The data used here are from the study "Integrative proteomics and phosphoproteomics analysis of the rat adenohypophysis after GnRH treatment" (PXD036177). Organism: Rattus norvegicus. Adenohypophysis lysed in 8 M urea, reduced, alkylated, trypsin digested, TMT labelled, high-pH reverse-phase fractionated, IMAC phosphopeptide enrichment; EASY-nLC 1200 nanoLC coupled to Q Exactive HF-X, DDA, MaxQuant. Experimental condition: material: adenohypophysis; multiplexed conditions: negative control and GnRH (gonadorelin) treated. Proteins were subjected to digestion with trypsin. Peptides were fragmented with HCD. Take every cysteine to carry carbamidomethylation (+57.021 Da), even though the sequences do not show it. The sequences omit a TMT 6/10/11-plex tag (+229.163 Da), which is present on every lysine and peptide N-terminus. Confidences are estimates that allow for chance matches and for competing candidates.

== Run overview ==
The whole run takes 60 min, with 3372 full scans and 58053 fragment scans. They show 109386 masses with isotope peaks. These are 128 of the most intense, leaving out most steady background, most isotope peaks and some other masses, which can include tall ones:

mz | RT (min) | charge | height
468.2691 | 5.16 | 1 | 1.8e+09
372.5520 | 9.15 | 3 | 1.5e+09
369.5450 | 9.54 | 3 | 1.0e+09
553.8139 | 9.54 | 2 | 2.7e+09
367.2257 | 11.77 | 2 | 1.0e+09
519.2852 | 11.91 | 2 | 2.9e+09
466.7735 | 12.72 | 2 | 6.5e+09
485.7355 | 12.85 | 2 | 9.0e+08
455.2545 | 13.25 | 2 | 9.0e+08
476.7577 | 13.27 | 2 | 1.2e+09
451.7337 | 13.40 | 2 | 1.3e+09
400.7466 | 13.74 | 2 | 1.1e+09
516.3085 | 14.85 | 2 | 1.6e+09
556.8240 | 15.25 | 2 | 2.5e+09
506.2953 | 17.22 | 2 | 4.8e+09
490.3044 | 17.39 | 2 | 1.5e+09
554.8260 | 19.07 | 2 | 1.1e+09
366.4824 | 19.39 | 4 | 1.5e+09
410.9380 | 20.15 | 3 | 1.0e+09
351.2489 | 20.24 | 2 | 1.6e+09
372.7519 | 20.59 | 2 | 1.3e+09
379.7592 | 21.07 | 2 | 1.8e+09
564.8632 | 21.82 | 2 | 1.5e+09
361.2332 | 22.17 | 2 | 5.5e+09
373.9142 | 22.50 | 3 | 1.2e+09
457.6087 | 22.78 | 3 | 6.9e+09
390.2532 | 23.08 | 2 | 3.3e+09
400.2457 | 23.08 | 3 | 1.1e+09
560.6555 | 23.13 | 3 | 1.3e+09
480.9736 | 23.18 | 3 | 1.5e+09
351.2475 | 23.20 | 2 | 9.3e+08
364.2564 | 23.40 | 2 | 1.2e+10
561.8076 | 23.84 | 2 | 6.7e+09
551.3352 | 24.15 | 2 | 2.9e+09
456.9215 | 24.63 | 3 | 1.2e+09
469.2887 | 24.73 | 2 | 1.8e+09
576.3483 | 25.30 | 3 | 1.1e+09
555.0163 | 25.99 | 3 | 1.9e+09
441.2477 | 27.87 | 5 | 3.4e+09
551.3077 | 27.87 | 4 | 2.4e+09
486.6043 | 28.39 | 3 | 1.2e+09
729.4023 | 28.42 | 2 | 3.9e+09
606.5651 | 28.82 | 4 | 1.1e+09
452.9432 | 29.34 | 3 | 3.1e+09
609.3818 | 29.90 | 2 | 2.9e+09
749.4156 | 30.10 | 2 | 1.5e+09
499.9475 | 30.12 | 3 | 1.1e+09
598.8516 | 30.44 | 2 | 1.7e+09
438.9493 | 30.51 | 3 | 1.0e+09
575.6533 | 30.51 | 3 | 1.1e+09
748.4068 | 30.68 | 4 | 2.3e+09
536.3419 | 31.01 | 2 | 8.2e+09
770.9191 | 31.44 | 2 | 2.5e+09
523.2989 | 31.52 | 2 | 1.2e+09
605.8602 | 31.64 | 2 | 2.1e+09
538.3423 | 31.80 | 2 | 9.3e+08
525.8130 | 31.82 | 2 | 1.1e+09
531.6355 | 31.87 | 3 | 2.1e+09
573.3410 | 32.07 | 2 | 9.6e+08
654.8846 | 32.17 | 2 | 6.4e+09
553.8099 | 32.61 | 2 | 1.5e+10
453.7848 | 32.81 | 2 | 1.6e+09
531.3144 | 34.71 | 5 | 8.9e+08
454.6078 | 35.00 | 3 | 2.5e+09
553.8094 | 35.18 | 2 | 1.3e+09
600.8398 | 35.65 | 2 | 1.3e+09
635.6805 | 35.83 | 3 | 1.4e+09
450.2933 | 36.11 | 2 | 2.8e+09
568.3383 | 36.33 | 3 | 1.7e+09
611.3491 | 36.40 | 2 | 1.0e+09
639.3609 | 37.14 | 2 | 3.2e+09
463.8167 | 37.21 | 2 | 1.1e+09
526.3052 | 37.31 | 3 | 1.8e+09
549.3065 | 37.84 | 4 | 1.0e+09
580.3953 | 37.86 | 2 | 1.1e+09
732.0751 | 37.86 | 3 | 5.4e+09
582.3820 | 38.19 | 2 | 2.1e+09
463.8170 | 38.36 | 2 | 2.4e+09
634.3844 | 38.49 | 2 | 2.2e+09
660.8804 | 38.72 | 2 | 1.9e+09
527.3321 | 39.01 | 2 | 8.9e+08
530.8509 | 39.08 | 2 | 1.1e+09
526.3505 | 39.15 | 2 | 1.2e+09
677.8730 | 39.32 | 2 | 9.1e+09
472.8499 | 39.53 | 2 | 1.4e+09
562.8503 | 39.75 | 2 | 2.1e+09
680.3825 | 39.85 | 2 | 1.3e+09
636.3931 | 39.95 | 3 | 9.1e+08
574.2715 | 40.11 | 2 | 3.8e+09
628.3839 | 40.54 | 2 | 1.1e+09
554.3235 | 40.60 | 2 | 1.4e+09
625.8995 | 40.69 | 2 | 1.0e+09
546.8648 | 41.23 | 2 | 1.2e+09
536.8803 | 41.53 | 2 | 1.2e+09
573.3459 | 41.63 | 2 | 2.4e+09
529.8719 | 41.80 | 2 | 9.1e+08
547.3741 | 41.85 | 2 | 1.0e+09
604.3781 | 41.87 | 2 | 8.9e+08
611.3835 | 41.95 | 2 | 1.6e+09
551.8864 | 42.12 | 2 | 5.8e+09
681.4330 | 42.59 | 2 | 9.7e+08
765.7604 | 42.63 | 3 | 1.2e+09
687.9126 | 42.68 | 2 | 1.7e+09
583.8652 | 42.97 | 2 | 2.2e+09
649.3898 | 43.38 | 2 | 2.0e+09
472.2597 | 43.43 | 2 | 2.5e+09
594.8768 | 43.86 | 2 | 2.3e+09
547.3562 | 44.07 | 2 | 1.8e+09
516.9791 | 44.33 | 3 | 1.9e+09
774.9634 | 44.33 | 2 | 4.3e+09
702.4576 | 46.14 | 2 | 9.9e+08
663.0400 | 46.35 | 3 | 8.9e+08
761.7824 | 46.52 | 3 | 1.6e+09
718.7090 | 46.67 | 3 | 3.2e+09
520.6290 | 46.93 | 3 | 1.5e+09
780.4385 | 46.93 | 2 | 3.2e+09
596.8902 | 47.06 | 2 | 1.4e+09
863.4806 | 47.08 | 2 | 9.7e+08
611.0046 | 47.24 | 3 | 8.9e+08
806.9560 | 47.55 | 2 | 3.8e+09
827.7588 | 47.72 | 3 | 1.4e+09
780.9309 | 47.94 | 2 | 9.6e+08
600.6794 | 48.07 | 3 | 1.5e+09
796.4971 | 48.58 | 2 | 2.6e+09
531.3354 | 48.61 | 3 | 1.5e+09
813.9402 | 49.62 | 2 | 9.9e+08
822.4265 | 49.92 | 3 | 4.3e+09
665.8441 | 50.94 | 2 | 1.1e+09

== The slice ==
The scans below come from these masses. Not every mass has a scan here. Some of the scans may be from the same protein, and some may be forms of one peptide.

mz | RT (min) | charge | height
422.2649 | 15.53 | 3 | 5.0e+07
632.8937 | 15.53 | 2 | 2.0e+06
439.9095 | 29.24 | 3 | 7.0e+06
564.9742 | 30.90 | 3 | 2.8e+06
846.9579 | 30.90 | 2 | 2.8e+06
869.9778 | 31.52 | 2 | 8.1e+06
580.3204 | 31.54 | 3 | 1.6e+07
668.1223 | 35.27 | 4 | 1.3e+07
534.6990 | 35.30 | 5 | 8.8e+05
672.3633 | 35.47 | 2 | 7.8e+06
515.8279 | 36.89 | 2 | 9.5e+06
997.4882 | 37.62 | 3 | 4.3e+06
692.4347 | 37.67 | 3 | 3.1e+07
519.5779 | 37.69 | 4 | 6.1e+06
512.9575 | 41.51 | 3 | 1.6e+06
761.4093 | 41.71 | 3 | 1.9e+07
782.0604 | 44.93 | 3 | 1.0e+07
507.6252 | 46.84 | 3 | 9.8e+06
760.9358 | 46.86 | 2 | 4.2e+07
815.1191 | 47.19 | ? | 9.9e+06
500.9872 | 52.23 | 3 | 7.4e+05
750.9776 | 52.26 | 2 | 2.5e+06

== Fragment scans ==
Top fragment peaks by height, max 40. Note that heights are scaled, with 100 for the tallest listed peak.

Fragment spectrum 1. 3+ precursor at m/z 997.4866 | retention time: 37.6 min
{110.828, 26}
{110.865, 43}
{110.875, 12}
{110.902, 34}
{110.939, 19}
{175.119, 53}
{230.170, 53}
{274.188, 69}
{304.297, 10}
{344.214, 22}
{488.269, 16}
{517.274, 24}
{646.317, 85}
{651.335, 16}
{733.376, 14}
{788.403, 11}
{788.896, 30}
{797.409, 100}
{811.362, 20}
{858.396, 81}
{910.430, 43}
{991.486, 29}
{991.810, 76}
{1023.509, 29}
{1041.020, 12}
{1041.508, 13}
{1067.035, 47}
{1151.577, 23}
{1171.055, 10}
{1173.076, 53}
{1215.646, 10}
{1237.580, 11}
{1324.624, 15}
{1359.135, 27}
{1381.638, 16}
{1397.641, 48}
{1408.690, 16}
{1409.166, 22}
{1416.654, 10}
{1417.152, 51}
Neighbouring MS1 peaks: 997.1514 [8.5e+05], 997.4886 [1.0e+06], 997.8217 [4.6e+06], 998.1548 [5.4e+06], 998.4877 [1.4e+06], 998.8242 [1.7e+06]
Peak identities: y1 +R at 175.12; y2 +V at 274.19; y4 +NE at 517.27; y5 +E at 646.32; y7 +PD at 858.40; y8 +K at 1215.65; y10^2+ +SY at 733.38; y11^2+ +Q at 797.41; y15^2+ at 1041.02; b1 +N at 344.21; b3 +GS at 488.27; b4 +Y at 651.34; b5 +C at 811.36; b6 +V at 910.43; b7 +L at 1023.51; b8 +Q at 1151.58; b10 +MD at 1397.64; b14^2+ at 1067.04; b16^2+ +PD at 1173.08; b17^2+ +E at 1237.58; b19^2+ +NE at 1359.14; b20^2+ +V at 1408.69; y11-H2O^2+ at 788.40; y11-NH3^2+ at 788.90; parent-H2O^3+ at 991.49; parent-NH3^3+ at 991.81; intact tag at 230.17
Rank 1: NGSYCVLQMDQSYKPDENEVR - 0.99
Protein: Bifunctional purine biosynthesis protein ATIC (Atic, O35567)

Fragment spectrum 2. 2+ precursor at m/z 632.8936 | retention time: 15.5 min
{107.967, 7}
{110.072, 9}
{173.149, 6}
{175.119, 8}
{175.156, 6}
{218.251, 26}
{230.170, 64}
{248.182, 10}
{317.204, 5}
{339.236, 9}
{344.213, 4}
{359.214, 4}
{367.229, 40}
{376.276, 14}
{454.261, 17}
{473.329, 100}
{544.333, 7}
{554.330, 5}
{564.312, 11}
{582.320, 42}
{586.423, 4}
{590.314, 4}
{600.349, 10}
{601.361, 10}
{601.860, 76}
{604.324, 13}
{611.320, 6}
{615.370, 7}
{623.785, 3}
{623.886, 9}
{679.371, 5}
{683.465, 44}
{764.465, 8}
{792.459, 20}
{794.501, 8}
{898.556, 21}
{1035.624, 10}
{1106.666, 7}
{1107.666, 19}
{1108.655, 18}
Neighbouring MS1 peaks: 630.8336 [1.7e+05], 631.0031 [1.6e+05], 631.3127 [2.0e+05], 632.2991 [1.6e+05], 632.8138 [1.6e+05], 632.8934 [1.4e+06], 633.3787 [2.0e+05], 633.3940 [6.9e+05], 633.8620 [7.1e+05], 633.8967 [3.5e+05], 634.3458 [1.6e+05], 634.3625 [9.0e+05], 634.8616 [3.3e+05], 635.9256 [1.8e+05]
Peak identities: y1 +K at 376.28; y2 +P at 473.33; y4 +PI at 683.47; y6 +SQ at 898.56; b1 +H at 367.23; b2 +S at 454.26; b3 +Q at 582.32; b4 +P at 679.37; b5 +I at 792.46; y5-NH3 at 794.50; b3-H2O at 564.31; a1 at 339.24; a3 at 554.33; a5 at 764.47; parent-H2O^2+ at 623.89; imm(H) at 110.07; intact tag at 230.17
Rank 1: HSQPIPK - 0.99
Protein: Pirin (Pir, Q5M827)

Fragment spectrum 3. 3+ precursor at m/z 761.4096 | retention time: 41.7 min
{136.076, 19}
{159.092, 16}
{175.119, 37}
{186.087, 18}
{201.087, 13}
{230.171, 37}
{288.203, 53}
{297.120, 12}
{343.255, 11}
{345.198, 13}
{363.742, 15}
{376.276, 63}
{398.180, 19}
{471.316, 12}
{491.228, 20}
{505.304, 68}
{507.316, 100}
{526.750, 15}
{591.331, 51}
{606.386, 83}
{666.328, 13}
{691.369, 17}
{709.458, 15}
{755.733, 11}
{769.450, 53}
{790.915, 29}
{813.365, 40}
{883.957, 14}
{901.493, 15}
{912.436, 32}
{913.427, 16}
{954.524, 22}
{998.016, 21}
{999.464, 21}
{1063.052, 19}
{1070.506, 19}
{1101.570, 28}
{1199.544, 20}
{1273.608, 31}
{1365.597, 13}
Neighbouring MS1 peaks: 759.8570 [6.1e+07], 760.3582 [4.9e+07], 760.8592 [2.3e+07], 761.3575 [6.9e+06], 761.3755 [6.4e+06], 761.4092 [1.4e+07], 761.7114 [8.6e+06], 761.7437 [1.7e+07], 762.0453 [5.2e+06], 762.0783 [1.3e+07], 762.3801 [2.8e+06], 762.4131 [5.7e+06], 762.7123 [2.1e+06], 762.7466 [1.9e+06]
Peak identities: y1 +R at 175.12; y2 +I at 288.20; y7 at 901.49; y9 +AE at 1101.57; y11 +GD at 1273.61; b1 +L at 343.26; b2 +Q at 471.32; b4^2+ +VR at 363.74; b7^2+ +PAD at 505.30; b9^2+ +GD at 591.33; b11^2+ +AE at 691.37; b13^2+ +AQ at 790.92; b14^2+ +W at 883.96; b16^2+ +VE at 998.02; b4-NH3 at 709.46; parent-NH3^3+ at 755.73; imm(W) at 159.09; intact tag at 230.17
Rank 1: LQVRPADGDAEAQWVEIR - 0.99
Protein: D-aminoacyl-tRNA deacylase 2 (Dtd2, A6HBI1)
Probable second peptide in the scan: DFSSM[Oxidation]VSAEEGQYVMK, charge 3, m/z 761.38; its peaks: y1 at 376.28; y2 at 507.32; y3 at 606.39; b4 at 666.33; y4 at 769.45; b5 at 813.37; b6 at 912.44; y6 at 954.52; b7 at 999.46; b8 at 1070.51; b9 at 1199.54

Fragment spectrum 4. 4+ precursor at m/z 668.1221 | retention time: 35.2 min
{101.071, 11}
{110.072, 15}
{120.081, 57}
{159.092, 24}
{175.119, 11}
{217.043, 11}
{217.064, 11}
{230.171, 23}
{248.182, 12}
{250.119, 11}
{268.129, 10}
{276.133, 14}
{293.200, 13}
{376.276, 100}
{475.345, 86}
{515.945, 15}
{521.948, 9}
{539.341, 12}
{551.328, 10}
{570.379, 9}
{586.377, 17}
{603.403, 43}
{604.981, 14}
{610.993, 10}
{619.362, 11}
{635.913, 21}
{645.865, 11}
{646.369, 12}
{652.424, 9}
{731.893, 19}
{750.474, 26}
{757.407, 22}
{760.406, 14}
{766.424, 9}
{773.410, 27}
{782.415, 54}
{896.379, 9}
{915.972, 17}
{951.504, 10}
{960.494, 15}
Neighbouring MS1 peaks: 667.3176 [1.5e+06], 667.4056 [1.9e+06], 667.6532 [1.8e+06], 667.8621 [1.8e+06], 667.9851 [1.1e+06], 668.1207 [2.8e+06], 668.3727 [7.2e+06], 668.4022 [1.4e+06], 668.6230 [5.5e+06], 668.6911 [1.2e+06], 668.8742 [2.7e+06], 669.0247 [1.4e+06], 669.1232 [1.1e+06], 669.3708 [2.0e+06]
Peak identities: y1 +K at 376.28; y2 +V at 475.35; y3 +Q at 603.40; y4 +F at 750.47; b5^2+ at 551.33; b8^2+ +ETM at 731.89; b9^2+ +T at 782.42; b9^3+ at 521.95; b13^2+ at 960.49; y3-NH3 at 586.38; b9-H2O^2+ at 773.41; b12-H2O^2+ at 915.97; b13-H2O^2+ at 951.50; int(FQ) at 276.13; imm(Q) at 101.07; imm(H) at 110.07; imm(F) at 120.08; intact tag at 230.17
Rank 1: YVHKDETMTPSTAFQVK - 0.90
Protein: Contactin-1 (Cntn1, Q63198)

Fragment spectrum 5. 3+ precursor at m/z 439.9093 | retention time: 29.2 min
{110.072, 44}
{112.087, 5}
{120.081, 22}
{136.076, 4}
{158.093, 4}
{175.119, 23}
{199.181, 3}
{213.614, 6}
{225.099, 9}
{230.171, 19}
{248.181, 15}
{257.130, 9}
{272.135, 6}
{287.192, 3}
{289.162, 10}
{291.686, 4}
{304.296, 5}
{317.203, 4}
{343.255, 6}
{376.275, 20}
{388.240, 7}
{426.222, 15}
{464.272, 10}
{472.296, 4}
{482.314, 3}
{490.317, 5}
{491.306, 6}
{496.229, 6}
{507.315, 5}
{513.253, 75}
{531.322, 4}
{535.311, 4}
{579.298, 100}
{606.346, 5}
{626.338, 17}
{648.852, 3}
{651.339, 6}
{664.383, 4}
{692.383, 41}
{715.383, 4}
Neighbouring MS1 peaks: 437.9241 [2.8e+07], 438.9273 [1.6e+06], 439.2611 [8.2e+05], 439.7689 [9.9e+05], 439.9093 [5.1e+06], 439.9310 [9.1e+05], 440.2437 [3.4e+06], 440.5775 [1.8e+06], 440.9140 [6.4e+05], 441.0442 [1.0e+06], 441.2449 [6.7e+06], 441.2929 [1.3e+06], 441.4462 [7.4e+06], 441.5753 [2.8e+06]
Peak identities: y1 +R at 175.12; y2 +N at 289.16; y3 +H at 426.22; y3^2+ at 213.61; y4 +S at 513.25; y4^2+ at 257.13; y5 +I at 626.34; b1 +S at 317.20; b2 +F at 464.27; b3 +D at 579.30; b4 +L at 692.38; y1-NH3 at 158.09; y2-NH3 at 272.14; y4-NH3 at 496.23; a4 at 664.38; int(SH) at 225.10; imm(H) at 110.07; imm(R-NH3) at 112.09; imm(F) at 120.08; intact tag at 230.17
Rank 1: SFDLISHNR - 0.99
Protein: Arf-GAP with SH3 domain, ANK repeat and PH domain-containing protein 1 (Asap1, Q1AAU6)

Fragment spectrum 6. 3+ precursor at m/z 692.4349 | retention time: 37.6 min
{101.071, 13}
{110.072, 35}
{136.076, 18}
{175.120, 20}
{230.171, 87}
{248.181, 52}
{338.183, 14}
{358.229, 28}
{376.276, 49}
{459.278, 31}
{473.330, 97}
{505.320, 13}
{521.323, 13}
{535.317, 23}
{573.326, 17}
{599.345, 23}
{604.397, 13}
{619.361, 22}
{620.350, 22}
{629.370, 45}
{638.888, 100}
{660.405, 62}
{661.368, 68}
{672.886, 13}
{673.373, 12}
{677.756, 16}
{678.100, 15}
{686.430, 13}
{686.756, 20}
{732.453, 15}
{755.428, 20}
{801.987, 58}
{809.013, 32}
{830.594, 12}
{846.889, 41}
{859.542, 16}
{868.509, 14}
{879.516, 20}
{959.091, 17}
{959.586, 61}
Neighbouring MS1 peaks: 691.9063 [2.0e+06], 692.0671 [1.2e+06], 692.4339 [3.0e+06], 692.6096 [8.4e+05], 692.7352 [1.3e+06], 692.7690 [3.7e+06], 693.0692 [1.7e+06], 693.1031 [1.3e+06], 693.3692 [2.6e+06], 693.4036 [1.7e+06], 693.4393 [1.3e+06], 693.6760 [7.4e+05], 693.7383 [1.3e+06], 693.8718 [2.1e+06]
Peak identities: y1 +K at 376.28; y2 +P at 473.33; y3 +K at 830.59; y6^2+ +YTL at 604.40; y10^2+ at 809.01; y11^2+ +T at 859.54; b1 +Q at 358.23; b2 +T at 459.28; b5 +PAQ at 755.43; b6 +L at 868.51; b10^2+ at 801.99; parent-H2O^3+ at 686.43; parent-NH3^3+ at 686.76; imm(Q) at 101.07; imm(Y) at 136.08; intact tag at 230.17
Rank 1: QTPAQLYTLKPK - 0.99
Protein: Bifunctional purine biosynthesis protein ATIC (Atic, O35567)

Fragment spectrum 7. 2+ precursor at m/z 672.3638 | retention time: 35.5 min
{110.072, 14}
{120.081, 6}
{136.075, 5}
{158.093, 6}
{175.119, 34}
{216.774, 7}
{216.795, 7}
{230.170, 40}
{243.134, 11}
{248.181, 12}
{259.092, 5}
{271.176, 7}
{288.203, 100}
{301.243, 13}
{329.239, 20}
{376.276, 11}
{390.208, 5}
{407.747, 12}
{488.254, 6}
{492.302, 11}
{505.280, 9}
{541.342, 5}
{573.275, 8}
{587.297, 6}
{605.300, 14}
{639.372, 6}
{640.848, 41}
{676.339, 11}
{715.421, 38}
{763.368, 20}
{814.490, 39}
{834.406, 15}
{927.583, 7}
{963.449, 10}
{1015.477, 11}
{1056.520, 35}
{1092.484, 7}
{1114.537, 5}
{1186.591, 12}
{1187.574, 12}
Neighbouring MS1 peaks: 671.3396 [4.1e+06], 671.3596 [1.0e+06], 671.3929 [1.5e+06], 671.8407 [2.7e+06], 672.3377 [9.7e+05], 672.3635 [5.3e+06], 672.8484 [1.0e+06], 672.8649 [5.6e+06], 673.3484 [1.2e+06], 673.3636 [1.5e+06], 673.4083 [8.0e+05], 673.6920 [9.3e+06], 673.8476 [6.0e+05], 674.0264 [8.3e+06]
Peak identities: y1 +R at 175.12; y2 +I at 288.20; y8 at 1015.48; b1 +V at 329.24; b2 +Y at 492.30; b3 +F at 639.37; b7 at 1056.52; y1-NH3 at 158.09; y2-NH3 at 271.18; y7-H2O at 834.41; a1 at 301.24; imm(F) at 120.08; imm(Y) at 136.08; intact tag at 230.17
Rank 1: VYFTSNDIR - 0.99
Protein: Coxsackie virus and adenovirus receptor-like 1 (Cxadrl1, G3V9H2)

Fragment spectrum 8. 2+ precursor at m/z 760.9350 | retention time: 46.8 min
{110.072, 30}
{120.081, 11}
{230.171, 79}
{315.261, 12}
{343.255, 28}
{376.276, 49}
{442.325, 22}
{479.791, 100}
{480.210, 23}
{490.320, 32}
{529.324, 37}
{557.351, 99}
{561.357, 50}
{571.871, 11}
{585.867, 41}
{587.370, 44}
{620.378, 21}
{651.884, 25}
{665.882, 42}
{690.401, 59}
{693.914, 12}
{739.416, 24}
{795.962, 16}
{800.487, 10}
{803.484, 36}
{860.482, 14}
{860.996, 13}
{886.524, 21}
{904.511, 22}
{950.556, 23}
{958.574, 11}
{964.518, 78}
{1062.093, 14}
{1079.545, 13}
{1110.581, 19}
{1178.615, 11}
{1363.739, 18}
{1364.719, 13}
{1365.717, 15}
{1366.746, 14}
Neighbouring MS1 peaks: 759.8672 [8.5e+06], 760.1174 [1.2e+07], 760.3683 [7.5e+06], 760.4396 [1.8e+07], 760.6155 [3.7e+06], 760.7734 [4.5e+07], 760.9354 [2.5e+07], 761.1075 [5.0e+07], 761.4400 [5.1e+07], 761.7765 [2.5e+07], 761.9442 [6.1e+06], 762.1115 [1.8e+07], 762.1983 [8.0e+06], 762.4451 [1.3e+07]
Peak identities: y1 +K at 376.28; y6 at 964.52; y7 +D at 1079.55; y8 +V at 1178.62; b1 +L at 343.26; b2 +V at 442.33; b3 +D at 557.35; a1 at 315.26; intact tag at 230.17
Rank 1: LVDPLCSMK - 0.95
Protein: Glucosamine-6-phosphate isomerase (Gnpda2, F7FL82)
Probable second peptide in the scan: KQQDVLCFLEANK, charge 3, m/z 760.77; its peaks: y2 at 490.32; y3 at 561.36; y4 at 690.40; y5 at 803.48; y6 at 950.56; b4 at 958.57; y7 at 1110.58

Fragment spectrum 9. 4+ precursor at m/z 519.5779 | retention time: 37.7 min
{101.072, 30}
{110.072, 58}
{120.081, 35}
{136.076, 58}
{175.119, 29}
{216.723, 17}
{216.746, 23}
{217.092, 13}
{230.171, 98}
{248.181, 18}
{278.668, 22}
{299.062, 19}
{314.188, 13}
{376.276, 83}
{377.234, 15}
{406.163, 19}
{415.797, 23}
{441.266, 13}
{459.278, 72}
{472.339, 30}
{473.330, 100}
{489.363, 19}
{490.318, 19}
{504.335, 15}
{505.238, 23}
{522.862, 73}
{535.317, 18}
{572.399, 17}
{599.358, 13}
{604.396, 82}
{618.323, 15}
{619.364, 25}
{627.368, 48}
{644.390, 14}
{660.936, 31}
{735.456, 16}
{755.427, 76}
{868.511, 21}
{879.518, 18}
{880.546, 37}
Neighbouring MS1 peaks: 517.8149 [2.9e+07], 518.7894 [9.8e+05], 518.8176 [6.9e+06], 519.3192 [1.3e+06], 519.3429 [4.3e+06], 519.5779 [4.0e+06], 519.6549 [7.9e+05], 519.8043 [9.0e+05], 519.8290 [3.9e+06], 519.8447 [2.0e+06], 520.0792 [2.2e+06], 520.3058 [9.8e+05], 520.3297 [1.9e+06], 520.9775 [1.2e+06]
The same neutral mass as scan 6, at another charge and at about the same time. Shared peaks include scan 6's b2, b5, b6, y1, y2 and y6^2+.
Peak identities: y1 +K at 376.28; y2 +P at 473.33; y3^2+ +K at 415.80; y4^2+ +L at 472.34; y5^2+ +T at 522.86; y6^2+ +Y at 604.40; y7^2+ +L at 660.94; b2 +QT at 459.28; b4 +PA at 627.37; b5 +Q at 755.43; b6 +L at 868.51; b2-H2O at 441.27; int(TLK) at 572.40; imm(Q) at 101.07; imm(Y) at 136.08; intact tag at 230.17
Rank 1: QTPAQLYTLKPK - 0.99
Protein: Bifunctional purine biosynthesis protein ATIC (Atic, O35567)

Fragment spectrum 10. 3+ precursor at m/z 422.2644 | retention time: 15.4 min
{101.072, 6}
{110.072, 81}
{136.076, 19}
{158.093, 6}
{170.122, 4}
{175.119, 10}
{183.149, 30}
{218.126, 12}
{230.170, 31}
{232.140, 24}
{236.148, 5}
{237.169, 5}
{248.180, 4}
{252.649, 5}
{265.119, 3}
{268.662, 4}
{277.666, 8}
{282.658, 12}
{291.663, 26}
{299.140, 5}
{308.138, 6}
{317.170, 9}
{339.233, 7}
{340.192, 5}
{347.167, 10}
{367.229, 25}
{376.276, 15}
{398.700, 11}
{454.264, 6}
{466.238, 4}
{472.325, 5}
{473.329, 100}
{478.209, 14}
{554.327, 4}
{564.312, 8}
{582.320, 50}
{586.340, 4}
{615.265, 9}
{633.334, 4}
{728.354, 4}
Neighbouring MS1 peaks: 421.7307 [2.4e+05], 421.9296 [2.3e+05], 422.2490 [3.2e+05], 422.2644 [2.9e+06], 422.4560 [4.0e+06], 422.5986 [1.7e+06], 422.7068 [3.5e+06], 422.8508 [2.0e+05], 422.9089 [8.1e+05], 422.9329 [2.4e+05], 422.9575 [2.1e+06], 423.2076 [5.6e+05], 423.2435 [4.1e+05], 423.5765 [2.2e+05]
The same neutral mass as scan 2, in a different charge state and at about the same time. Recurring here: scan 2's b1, b2, b3, y1 and y2.
Peak identities: y1 +K at 376.28; y2 +P at 473.33; y2^2+ at 237.17; b1 +H at 367.23; b2 +S at 454.26; b3 +Q at 582.32; b3^2+ at 291.66; b4^2+ +P at 340.19; b3-H2O at 564.31; b3-H2O^2+ at 282.66; a1 at 339.23; a3 at 554.33; imm(Q) at 101.07; imm(H) at 110.07; intact tag at 230.17
Rank 1: HSQPIPK - 0.99
Protein: Pirin (Pir, Q5M827)
Probable second peptide in the scan: HHEYYLHMDGR, charge 4, m/z 422.46; its peaks: y1 at 175.12; y2 at 232.14; y3 at 347.17; y4 at 478.21; y5 at 615.27; b3 at 633.33; y6 at 728.35

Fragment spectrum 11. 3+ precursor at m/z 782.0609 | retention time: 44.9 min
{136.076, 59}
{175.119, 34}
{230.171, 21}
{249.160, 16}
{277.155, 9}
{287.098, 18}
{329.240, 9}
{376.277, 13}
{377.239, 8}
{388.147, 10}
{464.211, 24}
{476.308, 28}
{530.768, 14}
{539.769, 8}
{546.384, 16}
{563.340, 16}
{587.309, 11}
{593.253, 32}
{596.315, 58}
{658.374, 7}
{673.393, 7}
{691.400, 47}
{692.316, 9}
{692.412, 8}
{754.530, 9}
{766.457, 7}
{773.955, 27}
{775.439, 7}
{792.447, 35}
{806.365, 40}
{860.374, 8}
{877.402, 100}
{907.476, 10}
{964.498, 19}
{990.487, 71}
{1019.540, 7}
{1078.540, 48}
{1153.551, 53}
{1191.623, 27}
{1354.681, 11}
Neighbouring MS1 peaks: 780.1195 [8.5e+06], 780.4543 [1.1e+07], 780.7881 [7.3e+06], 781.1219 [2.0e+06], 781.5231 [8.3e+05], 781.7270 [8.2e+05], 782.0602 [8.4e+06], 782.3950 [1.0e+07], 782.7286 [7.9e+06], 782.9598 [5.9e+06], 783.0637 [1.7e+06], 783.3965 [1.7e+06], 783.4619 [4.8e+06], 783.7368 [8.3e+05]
Peak identities: y1 +R at 175.12; y4 +SSD at 464.21; y5 +E at 593.25; y6 +V at 692.32; y7 +N at 806.37; y8 +A at 877.40; y9 +I at 990.49; y10 +Y at 1153.55; b1 +F at 377.24; b2 +V at 476.31; b3 +S at 563.34; b4 +Q at 691.40; b5 +T at 792.45; b6 +N[Deamidated] at 907.48; b7 +G at 964.50; b8 +N at 1078.54; b9 +L at 1191.62; b10 +Y at 1354.68; y8-NH3 at 860.37; b4-H2O at 673.39; int(LY-CO) at 249.16; int(LY) at 277.16; int(N[Deamidated]GN) at 287.10; int(TN[Deamidated]GN) at 388.15; imm(Y) at 136.08; intact tag at 230.17
Rank 1: FVSQTN[Deamidated]GNLYIANVESSDR - 0.99
Protein: Contactin-1 (Cntn1, Q63198)

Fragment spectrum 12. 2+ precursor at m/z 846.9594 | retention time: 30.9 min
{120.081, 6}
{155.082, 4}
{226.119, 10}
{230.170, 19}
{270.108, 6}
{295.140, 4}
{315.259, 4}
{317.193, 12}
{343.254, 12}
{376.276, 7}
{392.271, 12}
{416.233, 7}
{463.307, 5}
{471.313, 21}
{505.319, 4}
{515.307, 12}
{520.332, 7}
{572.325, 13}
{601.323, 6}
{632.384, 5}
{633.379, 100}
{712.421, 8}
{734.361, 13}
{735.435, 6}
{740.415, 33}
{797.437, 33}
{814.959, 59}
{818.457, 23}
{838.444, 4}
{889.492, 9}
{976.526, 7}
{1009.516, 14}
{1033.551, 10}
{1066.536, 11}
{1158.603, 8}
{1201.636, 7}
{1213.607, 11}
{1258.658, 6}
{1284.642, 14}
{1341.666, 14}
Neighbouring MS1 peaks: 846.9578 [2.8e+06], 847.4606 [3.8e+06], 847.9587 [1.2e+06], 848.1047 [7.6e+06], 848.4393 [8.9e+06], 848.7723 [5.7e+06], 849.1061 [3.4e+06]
Peak identities: y1 +K at 376.28; y2 +E at 505.32; y4 +MV at 735.44; b1 +I at 343.25; b2 +Q at 471.31; y8-CH4SO at 1158.60; a1 at 315.26; parent-CH4SO^2+ at 814.96; parent-NH3^2+ at 838.44; intact tag at 230.17
Rank 1: IQPQM[Oxidation]DMVEK - 0.85
Protein: protein-ribulosamine 3-kinase (Fn3krp, F7F739)

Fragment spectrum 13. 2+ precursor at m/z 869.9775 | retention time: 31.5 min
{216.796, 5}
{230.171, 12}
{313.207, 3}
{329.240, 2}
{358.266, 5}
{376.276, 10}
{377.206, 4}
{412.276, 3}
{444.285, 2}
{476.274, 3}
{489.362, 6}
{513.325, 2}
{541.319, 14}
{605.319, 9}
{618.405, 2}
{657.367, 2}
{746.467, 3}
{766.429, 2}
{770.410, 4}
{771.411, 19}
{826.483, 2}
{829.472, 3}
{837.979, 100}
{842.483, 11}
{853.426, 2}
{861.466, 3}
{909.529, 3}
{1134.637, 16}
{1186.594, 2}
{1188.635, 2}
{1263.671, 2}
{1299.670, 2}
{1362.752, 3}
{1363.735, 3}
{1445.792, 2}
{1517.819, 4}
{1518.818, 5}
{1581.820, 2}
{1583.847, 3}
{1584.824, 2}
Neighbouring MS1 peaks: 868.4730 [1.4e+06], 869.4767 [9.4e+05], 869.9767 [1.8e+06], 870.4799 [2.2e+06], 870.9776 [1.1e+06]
Peak identities: y1 +K at 376.28; y2 +L at 489.36; y3 +E at 618.41; y4 +Q at 746.47; y5 +Y at 909.53; y7 +PQ at 1134.64; y8 +E at 1263.67; y9 +V at 1362.75; b1 +M[Oxidation] at 377.21; b2 +V at 476.27; b3 +E at 605.32; y1-H2O at 358.27; b2-CH4SO at 412.28; b3-CH4SO at 541.32; b5-CH4SO at 766.43; b8-CH4SO at 1186.59; parent-CH4SO^2+ at 837.98; parent-NH3^2+ at 861.47; intact tag at 230.17
Rank 1: M[Oxidation]VEPQYQELK - 0.99
Protein: Pirin (Pir, Q5M827)

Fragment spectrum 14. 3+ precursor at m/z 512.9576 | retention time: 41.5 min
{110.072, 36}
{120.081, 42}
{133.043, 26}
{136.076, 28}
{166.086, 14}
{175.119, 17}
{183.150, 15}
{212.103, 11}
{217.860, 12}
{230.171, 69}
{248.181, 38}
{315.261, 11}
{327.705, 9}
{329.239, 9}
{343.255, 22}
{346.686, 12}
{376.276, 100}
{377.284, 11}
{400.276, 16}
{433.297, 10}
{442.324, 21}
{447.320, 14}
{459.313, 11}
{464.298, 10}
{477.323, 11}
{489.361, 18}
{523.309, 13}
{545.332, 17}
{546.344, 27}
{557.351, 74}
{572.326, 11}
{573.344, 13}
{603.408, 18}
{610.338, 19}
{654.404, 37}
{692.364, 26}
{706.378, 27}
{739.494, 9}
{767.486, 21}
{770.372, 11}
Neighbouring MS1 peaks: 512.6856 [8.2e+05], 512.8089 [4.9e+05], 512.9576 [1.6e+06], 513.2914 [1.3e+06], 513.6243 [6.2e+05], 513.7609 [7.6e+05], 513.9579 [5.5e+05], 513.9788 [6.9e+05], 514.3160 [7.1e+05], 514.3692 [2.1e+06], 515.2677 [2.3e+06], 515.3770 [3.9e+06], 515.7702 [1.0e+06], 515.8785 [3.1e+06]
Compared with scan 8, this peptide measures about 16.00 Da heavier. Shared peaks include scan 8's b1, b2, b3 and y1.
Peak identities: y1 +K at 376.28; y2 +M[Oxidation] at 523.31; y3 +S at 610.34; y4 +C at 770.37; b1 +L at 343.26; b2 +V at 442.32; b3 +D at 557.35; b4 +P at 654.40; b5 +L at 767.49; y2-CH4SO at 459.31; y3-CH4SO at 546.34; y4-CH4SO at 706.38; a1 at 315.26; a5 at 739.49; imm(C(cam)) at 133.04; intact tag at 230.17
Rank 1: LVDPLCSM[Oxidation]K - 0.99
Protein: Glucosamine-6-phosphate isomerase (Gnpda2, F7FL82)

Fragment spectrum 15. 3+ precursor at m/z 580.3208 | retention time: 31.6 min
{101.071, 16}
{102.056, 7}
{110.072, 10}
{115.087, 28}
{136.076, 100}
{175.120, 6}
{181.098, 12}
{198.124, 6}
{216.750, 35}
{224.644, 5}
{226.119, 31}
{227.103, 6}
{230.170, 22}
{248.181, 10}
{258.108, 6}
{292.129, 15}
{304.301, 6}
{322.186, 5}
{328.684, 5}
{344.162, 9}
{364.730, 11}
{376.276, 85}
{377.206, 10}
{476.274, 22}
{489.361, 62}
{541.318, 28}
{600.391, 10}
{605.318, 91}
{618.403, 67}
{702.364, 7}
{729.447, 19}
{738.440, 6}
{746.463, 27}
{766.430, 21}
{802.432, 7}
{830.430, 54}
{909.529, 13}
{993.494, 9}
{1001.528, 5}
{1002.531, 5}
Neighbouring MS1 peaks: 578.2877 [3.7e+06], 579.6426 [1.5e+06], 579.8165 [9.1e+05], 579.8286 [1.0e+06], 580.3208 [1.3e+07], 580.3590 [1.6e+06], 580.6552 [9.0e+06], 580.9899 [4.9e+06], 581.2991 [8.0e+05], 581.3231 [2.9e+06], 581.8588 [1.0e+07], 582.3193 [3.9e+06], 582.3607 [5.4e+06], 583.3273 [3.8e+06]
Same neutral mass as scan 13, at another charge and at about the same time. The peaks in common include scan 13's b1, b2, b3, y1, y2, y3, y4 and y5.
Peak identities: y1 +K at 376.28; y2 +L at 489.36; y3 +E at 618.40; y4 +Q at 746.46; y5 +Y at 909.53; b1 +M[Oxidation] at 377.21; b2 +V at 476.27; b3 +E at 605.32; b4 +P at 702.36; b5 +Q at 830.43; b6 +Y at 993.49; y3-H2O at 600.39; y4-H2O^2+ at 364.73; b3-CH4SO at 541.32; b5-CH4SO at 766.43; a5 at 802.43; int(PQ-CO) at 198.12; int(PQ) at 226.12; int(EP) at 227.10; int(QE) at 258.11; int(QY) at 292.13; imm(Q) at 101.07; imm(E) at 102.06; imm(Y) at 136.08; intact tag at 230.17
Rank 1: M[Oxidation]VEPQYQELK - 0.99
Protein: Pirin (Pir, Q5M827)

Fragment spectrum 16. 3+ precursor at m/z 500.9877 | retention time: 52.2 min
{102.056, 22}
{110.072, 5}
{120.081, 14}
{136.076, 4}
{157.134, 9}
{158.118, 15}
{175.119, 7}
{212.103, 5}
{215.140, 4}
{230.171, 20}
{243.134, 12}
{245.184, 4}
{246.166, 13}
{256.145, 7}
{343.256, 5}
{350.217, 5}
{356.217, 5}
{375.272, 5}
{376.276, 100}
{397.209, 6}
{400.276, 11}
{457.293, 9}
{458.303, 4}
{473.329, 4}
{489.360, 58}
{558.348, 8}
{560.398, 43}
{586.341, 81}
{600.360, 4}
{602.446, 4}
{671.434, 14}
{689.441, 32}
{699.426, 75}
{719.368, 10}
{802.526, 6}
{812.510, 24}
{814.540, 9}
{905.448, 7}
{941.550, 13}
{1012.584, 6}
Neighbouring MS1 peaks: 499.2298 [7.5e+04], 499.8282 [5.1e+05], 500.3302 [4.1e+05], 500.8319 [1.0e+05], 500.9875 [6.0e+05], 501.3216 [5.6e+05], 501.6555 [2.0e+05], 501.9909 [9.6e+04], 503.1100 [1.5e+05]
Peak identities: y1 +K at 376.28; y2 +I at 489.36; y2^2+ at 245.18; y3 +A at 560.40; y4 +E at 689.44; y5 +L at 802.53; b1 +L at 343.26; b3 +NE at 586.34; b4 +L at 699.43; b5 +L at 812.51; b6 +E at 941.55; b7 +A at 1012.58; y4-H2O at 671.43; a3 at 558.35; int(EL-CO) at 215.14; int(EL) at 243.13; int(ELL) at 356.22; imm(E) at 102.06; intact tag at 230.17
Rank 1: LNELLEAIK - 0.99
Protein: Arf-GAP with SH3 domain, ANK repeat and PH domain-containing protein 1 (Asap1, Q1AAU6)

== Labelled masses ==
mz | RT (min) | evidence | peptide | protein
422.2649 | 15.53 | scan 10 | HSQPIPK | Pir
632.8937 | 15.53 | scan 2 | HSQPIPK | Pir
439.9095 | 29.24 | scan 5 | SFDLISHNR | Asap1
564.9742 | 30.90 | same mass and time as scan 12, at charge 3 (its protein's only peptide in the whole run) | IQPQM[Oxidation]DMVEK | Fn3krp (rests on one peptide)
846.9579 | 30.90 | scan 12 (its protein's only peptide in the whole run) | IQPQM[Oxidation]DMVEK | Fn3krp (rests on one peptide)
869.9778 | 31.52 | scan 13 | M[Oxidation]VEPQYQELK | Pir
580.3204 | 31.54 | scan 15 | M[Oxidation]VEPQYQELK | Pir
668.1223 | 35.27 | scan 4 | YVHKDETMTPSTAFQVK | Cntn1
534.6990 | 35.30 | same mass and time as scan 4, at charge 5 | YVHKDETMTPSTAFQVK | Cntn1
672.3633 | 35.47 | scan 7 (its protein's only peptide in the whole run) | VYFTSNDIR | Cxadrl1 (rests on one peptide)
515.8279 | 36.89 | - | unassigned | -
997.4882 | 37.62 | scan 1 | NGSYCVLQMDQSYKPDENEVR | Atic
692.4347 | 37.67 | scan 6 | QTPAQLYTLKPK | Atic
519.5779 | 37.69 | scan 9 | QTPAQLYTLKPK | Atic
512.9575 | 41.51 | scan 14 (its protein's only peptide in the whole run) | LVDPLCSM[Oxidation]K | Gnpda2 (rests on one peptide)
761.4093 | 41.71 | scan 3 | LQVRPADGDAEAQWVEIR | Dtd2
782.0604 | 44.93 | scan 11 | FVSQTN[Deamidated]GNLYIANVESSDR | Cntn1
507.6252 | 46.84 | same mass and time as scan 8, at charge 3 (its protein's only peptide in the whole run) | LVDPLCSMK | Gnpda2 (rests on one peptide)
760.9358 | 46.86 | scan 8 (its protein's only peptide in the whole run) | LVDPLCSMK | Gnpda2 (rests on one peptide)
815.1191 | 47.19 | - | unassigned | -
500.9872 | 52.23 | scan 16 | LNELLEAIK | Asap1
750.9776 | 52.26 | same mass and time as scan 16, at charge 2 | LNELLEAIK | Asap1

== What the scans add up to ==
- Scans 1, 6 and 9: 2 peptides of Bifunctional purine biosynthesis protein ATIC (Atic, O35567). These scans cover residues 214-225 and 359-379 of its 592 residues.
- Scans 2, 10, 13 and 15: 2 peptides of Pirin (Pir, Q5M827). These scans cover residues 126-135 and 182-188 of its 291 residues.
- Scans 4 and 11: 2 peptides of Contactin-1 (Cntn1, Q63198). These scans cover residues 188-206 and 769-785 of its 1021 residues.
- Scans 5 and 16: 2 peptides of Arf-GAP with SH3 domain, ANK repeat and PH domain-containing protein 1 (Asap1, Q1AAU6). These scans cover residues 396-404 and 576-584 of its 1144 residues.